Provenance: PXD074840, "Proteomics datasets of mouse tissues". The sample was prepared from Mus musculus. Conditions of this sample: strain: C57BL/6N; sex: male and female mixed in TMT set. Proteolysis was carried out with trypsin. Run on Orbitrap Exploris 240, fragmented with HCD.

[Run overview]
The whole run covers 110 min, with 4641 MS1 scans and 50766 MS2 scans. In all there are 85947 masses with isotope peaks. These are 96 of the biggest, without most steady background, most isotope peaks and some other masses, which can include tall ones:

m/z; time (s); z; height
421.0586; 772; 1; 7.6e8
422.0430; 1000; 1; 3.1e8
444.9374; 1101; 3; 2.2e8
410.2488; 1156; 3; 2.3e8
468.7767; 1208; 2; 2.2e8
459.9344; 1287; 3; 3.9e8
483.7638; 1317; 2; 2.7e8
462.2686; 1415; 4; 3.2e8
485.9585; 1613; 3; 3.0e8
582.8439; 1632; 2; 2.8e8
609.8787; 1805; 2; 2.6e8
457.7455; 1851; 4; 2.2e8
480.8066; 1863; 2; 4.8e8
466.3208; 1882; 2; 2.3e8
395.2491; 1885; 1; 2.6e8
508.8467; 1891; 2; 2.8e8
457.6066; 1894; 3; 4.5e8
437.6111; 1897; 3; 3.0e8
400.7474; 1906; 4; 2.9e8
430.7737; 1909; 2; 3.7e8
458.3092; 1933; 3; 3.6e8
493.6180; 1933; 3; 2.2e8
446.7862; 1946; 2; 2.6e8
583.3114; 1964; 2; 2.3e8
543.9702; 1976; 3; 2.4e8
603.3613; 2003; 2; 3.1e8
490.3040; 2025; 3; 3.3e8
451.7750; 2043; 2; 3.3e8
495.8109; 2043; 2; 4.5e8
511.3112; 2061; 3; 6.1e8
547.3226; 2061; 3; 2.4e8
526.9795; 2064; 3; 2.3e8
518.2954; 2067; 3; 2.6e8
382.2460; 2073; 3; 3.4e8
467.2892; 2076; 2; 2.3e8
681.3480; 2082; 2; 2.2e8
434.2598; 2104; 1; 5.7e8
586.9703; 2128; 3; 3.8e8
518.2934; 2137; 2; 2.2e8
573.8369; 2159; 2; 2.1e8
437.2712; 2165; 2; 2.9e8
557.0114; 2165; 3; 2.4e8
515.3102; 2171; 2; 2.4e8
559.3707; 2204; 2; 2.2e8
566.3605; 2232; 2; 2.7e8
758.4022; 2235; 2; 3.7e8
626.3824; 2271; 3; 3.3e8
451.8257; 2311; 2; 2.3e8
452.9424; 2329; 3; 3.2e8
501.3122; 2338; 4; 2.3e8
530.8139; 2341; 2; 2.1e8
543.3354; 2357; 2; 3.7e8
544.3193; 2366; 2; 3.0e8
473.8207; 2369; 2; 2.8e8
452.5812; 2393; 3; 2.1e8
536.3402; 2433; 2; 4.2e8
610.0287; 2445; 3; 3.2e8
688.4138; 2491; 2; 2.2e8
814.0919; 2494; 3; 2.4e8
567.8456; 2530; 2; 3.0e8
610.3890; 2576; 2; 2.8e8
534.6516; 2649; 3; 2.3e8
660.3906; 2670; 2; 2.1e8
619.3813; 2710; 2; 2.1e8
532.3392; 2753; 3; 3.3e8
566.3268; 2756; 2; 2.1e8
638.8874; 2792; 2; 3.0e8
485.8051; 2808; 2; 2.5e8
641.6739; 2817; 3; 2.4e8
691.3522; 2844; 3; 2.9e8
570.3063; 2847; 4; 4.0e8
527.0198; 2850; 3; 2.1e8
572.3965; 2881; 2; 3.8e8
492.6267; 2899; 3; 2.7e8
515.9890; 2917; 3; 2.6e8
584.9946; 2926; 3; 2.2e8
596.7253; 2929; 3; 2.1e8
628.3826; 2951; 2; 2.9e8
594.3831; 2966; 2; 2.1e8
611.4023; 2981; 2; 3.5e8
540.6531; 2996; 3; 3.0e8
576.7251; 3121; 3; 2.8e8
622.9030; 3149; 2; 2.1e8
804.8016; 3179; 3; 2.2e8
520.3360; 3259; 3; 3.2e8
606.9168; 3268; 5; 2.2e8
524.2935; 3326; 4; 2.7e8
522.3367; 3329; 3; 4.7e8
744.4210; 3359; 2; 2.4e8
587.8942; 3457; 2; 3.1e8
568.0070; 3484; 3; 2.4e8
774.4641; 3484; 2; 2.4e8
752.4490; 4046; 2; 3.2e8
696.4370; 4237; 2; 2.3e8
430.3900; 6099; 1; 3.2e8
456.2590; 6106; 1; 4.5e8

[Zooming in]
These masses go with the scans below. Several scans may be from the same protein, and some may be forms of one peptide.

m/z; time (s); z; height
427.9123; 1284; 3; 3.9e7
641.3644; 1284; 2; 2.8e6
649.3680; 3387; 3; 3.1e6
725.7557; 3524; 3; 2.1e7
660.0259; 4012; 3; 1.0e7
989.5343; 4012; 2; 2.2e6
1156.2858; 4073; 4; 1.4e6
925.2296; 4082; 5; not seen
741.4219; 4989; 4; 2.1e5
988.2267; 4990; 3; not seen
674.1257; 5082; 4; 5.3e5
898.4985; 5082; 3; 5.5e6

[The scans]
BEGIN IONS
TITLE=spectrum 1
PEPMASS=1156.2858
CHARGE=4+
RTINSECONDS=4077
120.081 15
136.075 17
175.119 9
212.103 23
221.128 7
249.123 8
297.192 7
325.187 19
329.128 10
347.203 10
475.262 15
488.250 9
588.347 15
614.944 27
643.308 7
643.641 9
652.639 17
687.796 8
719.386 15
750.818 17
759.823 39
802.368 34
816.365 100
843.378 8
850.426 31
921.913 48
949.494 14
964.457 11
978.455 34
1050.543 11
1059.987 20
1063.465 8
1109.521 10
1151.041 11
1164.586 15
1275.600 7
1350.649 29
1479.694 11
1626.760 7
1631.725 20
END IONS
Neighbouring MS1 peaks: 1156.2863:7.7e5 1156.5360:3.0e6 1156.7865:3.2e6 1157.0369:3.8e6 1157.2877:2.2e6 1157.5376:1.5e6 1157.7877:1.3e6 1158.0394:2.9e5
Ranking:
  [TMT6plex]-MAC[Carbamidomethyl]GGHGYSHSSGIPNIYVTFTPAC[Carbamidomethyl]TFEGENTVMMLQTAR | 0.99
Ions assigned:
120.081: F immonium
136.075: Y immonium
175.119: y1
212.103: PN internal
221.128: TF-28 internal
249.123: TF internal
325.187: IPN internal
329.128: PAC[Carbamidomethyl] internal
347.203: y3
475.262: y4
488.250: PNIY internal
588.347: y5
614.944: b16^3
652.639: b17^3
687.796: b11^2
719.386: y6
750.818: b13-18^2
759.823: b13^2
816.365: b14^2
843.378: b6
850.426: y7
921.913: b16^2
949.494: y8
978.455: b17^2
1050.543: y9
1059.987: b18^2
1063.465: b8
1109.521: b19^2
1151.041: b20-18^2
1164.586: y10
1350.649: y12
1479.694: y13
1626.760: y14
1631.725: b14

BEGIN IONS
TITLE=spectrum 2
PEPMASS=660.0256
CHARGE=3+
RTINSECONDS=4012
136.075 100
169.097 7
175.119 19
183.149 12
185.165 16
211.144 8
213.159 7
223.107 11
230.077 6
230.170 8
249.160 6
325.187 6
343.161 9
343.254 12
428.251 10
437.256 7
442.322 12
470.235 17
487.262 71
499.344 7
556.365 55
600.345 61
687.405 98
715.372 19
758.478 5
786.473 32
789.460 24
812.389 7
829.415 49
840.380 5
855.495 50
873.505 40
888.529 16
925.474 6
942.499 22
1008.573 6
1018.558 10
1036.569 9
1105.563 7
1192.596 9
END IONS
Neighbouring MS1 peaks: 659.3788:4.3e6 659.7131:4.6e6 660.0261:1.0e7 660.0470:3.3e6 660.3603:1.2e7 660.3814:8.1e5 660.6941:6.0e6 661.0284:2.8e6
Ranking:
  [TMT6plex]-LVGGMVSYLNDLPSQR | 0.99
Ions assigned:
136.075: Y immonium
175.119: y1
183.149: LP-28 internal
211.144: LP internal
230.077: ND internal
230.170: intact tag
343.161: LND internal
343.254: b1
442.322: b2
470.235: y4-17
487.262: y4
499.344: b3
556.365: b4
600.345: y5
687.405: b5
715.372: y6
758.478: a6
786.473: b6
812.389: y7-17
829.415: y7
855.495: b7-18
873.505: b7
925.474: y8-17
942.499: y8
1008.573: a8
1018.558: b8-18
1036.569: b8
1105.563: y9
1192.596: y10

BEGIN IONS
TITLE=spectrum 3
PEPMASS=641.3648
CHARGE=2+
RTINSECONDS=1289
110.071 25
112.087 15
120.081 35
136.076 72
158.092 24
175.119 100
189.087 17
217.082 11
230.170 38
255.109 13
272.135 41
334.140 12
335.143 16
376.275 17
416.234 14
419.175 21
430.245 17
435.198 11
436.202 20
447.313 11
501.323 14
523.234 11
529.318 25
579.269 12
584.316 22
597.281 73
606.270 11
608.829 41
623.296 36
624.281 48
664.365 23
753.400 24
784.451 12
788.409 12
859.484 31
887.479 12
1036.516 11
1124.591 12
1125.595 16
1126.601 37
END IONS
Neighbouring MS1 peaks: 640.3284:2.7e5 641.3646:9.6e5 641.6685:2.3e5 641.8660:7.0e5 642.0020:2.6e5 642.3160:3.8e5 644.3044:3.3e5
Ranking:
  [TMT6plex]-NLQAQVSHR | 0.90
Ions assigned:
110.071: H immonium
112.087: R-17 immonium
158.092: y1-17
175.119: y1
230.170: intact tag
784.451: b5

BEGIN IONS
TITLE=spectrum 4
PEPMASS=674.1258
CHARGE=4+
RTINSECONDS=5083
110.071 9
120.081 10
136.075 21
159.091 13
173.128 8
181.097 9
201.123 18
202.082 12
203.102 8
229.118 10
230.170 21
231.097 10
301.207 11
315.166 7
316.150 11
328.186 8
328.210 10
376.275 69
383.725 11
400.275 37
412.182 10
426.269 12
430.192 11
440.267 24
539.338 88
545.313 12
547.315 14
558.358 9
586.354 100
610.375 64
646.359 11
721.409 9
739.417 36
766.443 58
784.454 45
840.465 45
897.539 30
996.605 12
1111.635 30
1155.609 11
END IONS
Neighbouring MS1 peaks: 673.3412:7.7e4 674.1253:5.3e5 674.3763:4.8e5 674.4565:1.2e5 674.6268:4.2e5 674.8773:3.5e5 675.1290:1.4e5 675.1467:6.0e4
Ranking:
  [TMT6plex]-AVWPTLVDINSLDSLTEAYK[TMT6plex] | 0.99
Ions assigned:
136.075: Y immonium
159.091: W immonium
173.128: SL-28 internal
201.123: SL internal
202.082: NS internal
203.102: TE-28 internal
229.118: DI internal
230.170: intact tag
231.097: TE internal
301.207: b1
315.166: INS internal
316.150: SLD internal
328.186: LVD internal
376.275: y1
400.275: b2
430.192: DINS internal
539.338: y2
558.358: a3
586.354: b3
610.375: y3
721.409: y4-18
739.417: y4
766.443: b5-18
784.454: b5
840.465: y5
897.539: b6
996.605: b7
1111.635: b8
1155.609: y8

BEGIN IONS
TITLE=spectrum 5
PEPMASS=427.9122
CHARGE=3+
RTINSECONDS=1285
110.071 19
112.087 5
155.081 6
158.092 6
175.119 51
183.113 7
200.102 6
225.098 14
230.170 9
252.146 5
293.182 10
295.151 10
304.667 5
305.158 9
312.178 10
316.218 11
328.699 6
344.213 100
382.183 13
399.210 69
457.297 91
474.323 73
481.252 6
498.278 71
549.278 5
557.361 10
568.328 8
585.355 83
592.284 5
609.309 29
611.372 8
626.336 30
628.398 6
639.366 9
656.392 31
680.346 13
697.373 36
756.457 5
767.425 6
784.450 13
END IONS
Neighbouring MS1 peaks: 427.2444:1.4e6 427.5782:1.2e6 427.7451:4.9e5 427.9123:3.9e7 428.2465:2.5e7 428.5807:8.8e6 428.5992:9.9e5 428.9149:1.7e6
Ranking:
  [TMT6plex]-NLQAQVSHR | 0.99
Ions assigned:
110.071: H immonium
112.087: R-17 immonium
158.092: y1-17
175.119: y1
200.102: QA internal
225.098: SH internal
230.170: intact tag
295.151: y2-17
304.667: y5-18^2
305.158: y5-17^2
312.178: y2
316.218: a1
344.213: b1
382.183: y3-17
399.210: y3
457.297: b2
481.252: y4-17
498.278: y4
557.361: a3
568.328: b3-17
585.355: b3
609.309: y5-17
626.336: y5
628.398: a4
639.366: b4-17
656.392: b4
680.346: y6-17
697.373: y6
756.457: a5
767.425: b5-17
784.450: b5

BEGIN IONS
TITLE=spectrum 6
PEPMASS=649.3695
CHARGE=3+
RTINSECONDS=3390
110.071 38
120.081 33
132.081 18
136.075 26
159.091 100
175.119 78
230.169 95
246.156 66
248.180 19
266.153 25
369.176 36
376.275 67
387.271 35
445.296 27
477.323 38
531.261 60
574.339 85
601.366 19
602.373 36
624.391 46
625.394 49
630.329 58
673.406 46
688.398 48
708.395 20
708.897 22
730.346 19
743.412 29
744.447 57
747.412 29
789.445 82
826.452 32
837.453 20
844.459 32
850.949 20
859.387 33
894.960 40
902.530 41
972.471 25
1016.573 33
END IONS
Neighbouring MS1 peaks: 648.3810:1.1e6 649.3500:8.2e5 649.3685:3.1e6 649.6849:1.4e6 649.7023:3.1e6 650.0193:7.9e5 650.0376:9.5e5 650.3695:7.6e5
Ranking:
  SK[TMT6plex]EVAWNLTSVDLVR | 0.99
Ions assigned:
159.091: W immonium
175.119: y1
230.169: intact tag
387.271: y3
445.296: b2
574.339: b3
601.366: y5
673.406: b4
688.398: y6
744.447: b5
789.445: y7
902.530: y8
1016.573: y9

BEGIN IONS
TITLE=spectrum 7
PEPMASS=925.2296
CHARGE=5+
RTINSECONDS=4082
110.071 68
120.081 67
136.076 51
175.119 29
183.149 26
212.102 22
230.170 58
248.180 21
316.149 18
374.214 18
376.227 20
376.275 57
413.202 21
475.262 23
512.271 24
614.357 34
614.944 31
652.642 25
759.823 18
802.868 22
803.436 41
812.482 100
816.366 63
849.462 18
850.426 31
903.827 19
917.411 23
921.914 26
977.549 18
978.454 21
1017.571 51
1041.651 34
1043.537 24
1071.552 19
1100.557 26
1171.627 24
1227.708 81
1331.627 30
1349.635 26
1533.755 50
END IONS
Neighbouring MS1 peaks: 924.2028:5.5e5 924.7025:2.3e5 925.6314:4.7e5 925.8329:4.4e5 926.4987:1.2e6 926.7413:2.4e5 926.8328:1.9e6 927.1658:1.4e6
Same neutral mass as scan 1, in a different charge state and at about the same time. Recurring here: that scan's b14^2, b16^2, b16^3, b17^2, b17^3, y1, y4 and y7.
Ranking:
  [TMT6plex]-MAC[Carbamidomethyl]GGHGYSHSSGIPNIYVTFTPAC[Carbamidomethyl]TFEGENTVMMLQTAR | 0.60
  something unlisted | 0.40
Ions assigned:
110.071: H immonium
120.081: F immonium
136.076: Y immonium
175.119: y1
230.170: intact tag
475.262: y4
614.944: b16^3
652.642: b17^3
759.823: b13^2
816.366: b14^2
850.426: y7
921.914: b16^2
978.454: b17^2

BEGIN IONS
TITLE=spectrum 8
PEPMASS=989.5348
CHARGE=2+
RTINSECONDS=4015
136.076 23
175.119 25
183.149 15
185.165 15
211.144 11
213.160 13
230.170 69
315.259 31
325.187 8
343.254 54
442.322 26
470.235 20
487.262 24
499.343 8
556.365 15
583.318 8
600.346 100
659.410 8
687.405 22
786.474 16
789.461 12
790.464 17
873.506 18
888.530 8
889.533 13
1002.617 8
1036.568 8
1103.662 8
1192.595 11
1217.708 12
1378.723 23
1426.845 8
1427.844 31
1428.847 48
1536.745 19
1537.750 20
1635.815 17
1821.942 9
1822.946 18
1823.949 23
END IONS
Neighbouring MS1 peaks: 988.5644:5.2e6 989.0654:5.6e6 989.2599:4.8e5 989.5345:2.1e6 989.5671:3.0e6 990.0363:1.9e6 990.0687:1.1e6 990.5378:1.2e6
The same neutral mass as scan 2, at another charge and at about the same time. Shared peaks include scan 2's b5, b6, b7, b8, y1, y4, y5 and y10.
Ranking:
  [TMT6plex]-LVGGMVSYLNDLPSQR | 0.99
Ions assigned:
136.076: Y immonium
175.119: y1
183.149: LP-28 internal
211.144: LP internal
230.170: intact tag
315.259: a1
343.254: b1
442.322: b2
470.235: y4-17
487.262: y4
499.343: b3
556.365: b4
583.318: y5-17
600.346: y5
659.410: a5
687.405: b5
786.474: b6
873.506: b7
1036.568: b8
1192.595: y10
1378.723: b11
1536.745: y14
1537.750: y14 M+1
1635.815: y15

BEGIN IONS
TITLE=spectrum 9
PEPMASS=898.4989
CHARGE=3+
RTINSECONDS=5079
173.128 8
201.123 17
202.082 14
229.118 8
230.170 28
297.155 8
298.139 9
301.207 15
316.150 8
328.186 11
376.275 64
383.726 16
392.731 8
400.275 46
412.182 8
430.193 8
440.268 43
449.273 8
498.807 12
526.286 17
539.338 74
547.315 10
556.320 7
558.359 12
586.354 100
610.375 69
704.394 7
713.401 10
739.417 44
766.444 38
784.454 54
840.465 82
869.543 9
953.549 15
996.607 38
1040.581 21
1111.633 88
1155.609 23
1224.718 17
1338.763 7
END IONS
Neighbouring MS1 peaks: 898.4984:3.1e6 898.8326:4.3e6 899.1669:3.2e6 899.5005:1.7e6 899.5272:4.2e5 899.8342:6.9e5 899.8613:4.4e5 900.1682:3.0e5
Same neutral mass as scan 4, at another charge and at about the same time. Shared peaks include that scan's b7, b8, y1, y2, y3, y4, y5 and y8.
Ranking:
  [TMT6plex]-AVWPTLVDINSLDSLTEAYK[TMT6plex] | 0.99
Ions assigned:
173.128: SL-28 internal
201.123: SL internal
202.082: NS internal
229.118: DI internal
230.170: intact tag
298.139: SLD-18 internal
301.207: b1
316.150: SLD internal
328.186: LVD internal
376.275: y1
400.275: b2
430.193: DINS internal
526.286: PTLVD internal
539.338: y2
558.359: a3
586.354: b3
610.375: y3
739.417: y4
766.444: b5-18
784.454: b5
840.465: y5
953.549: y6
996.607: b7
1040.581: y7
1111.633: b8
1155.609: y8
1224.718: b9
1338.763: b10

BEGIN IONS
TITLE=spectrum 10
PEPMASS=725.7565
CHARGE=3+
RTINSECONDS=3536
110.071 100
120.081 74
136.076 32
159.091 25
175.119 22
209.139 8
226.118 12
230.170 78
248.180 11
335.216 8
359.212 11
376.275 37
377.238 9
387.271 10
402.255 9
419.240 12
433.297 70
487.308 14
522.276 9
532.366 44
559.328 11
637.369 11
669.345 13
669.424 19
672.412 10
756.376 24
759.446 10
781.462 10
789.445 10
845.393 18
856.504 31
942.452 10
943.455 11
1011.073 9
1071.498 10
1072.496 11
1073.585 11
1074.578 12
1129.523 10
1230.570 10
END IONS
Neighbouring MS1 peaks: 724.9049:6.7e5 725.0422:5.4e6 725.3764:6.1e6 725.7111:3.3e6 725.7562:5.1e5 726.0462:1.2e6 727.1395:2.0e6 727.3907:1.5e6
Compared with scan 6, this peptide measures about 229.16 Da heavier. Recurring here: scan 6's y1, y3 and y7.
Ranking:
  [TMT6plex]-SK[TMT6plex]EVAWNLTSVDLVR | 0.90
Ions assigned:
159.091: W immonium
175.119: y1
230.170: intact tag
387.271: y3
402.255: b3^2
487.308: b5^2
637.369: b7^2
789.445: y7
Looks chimeric with: [TMT6plex]-EYFSWEGTFQHVGK[TMT6plex]/3 at m/z 725.04, with y1 376.275, y2 433.297, b2 522.276, y3 532.366, b3 669.345, y4 669.424, b4 756.376, b5 942.452, b6 1071.498

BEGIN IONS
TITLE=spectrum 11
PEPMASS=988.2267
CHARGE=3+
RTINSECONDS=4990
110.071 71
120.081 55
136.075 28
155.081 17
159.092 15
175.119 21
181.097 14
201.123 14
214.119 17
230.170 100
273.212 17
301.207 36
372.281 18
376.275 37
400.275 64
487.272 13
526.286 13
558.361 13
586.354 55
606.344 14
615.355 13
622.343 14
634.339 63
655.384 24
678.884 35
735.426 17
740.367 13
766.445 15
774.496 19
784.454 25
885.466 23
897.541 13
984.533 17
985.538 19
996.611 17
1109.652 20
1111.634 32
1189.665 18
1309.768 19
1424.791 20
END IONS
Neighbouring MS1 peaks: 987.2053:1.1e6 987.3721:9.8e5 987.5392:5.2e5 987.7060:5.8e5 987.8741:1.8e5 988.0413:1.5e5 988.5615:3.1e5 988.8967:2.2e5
Relative to scan 9, the neutral mass is about 269.18 Da heavier. Shared peaks include that scan's b1, b2, b3, b5, b7 and b8. Moved by the same mass: scan 9's y5 to 1109.652 (y7 here), y7 to 1309.768 (y9 here), y8 to 1424.791 (y10 here).
Ranking:
  [TMT6plex]-AVWPTLVDINSLDSLTEAYK[TMT6plex]LR | 0.99
Ions assigned:
136.075: Y immonium
159.092: W immonium
175.119: y1
201.123: SL internal
230.170: intact tag
273.212: a1
301.207: b1
372.281: a2
400.275: b2
526.286: PTLVD internal
558.361: a3
586.354: b3
655.384: y9^2
766.445: b5-18
784.454: b5
897.541: b6
996.611: b7
1109.652: y7
1111.634: b8
1309.768: y9
1424.791: y10

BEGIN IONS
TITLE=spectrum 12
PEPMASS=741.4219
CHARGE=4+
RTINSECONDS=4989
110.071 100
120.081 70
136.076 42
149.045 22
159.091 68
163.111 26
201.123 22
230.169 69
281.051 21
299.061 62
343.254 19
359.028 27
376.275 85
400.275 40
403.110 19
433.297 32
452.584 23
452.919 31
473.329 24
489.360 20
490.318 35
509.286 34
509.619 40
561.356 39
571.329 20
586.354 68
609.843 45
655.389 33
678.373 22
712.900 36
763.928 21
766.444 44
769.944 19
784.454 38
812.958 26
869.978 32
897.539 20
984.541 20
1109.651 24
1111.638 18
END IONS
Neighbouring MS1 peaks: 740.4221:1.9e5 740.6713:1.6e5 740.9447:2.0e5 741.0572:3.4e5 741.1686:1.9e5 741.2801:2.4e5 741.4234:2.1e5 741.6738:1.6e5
The same neutral mass as scan 11, at another charge and at about the same time. Shared peaks include that scan's b2, b3, b5, b6, b8, y7 and y9^2.
Ranking:
  [TMT6plex]-AVWPTLVDINSLDSLTEAYK[TMT6plex]LR | 0.90
Ions assigned:
136.076: Y immonium
159.091: W immonium
230.169: intact tag
400.275: b2
586.354: b3
655.389: y9^2
712.900: y10^2
766.444: b5-18
784.454: b5
812.958: y12^2
869.978: y13^2
897.539: b6
1109.651: y7
1111.638: b8

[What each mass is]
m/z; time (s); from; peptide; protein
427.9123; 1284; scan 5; [TMT6plex]-NLQAQVSHR; Acox1
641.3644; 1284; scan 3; [TMT6plex]-NLQAQVSHR; Acox1
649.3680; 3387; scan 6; SK[TMT6plex]EVAWNLTSVDLVR; Acox1
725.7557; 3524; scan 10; [TMT6plex]-SK[TMT6plex]EVAWNLTSVDLVR; Acox1
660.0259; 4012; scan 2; [TMT6plex]-LVGGMVSYLNDLPSQR; Acox1
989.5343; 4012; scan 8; [TMT6plex]-LVGGMVSYLNDLPSQR; Acox1
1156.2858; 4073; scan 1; [TMT6plex]-MAC[Carbamidomethyl]GGHGYSHSSGIPNIYVTFTPAC[Carbamidomethyl]TFEGENTVMMLQTAR; Acox1
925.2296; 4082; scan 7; [TMT6plex]-MAC[Carbamidomethyl]GGHGYSHSSGIPNIYVTFTPAC[Carbamidomethyl]TFEGENTVMMLQTAR (uncertain); Acox1, if the peptide is right
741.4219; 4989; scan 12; [TMT6plex]-AVWPTLVDINSLDSLTEAYK[TMT6plex]LR; Acox1
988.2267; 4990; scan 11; [TMT6plex]-AVWPTLVDINSLDSLTEAYK[TMT6plex]LR; Acox1
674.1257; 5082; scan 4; [TMT6plex]-AVWPTLVDINSLDSLTEAYK[TMT6plex]; Acox1
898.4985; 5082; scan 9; [TMT6plex]-AVWPTLVDINSLDSLTEAYK[TMT6plex]; Acox1

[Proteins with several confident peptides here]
- Scans 1, 2, 3, 4, 5, 6, 8, 9, 10, 11 and 12: 6 peptides of Peroxisomal acyl-coenzyme A oxidase 1 (Acox1, Q9R0H0). These scans cover residues 394-433, 447-462, 469-490, 501-509 and 511-525 of its 661 residues. Scan 7 may belong here too.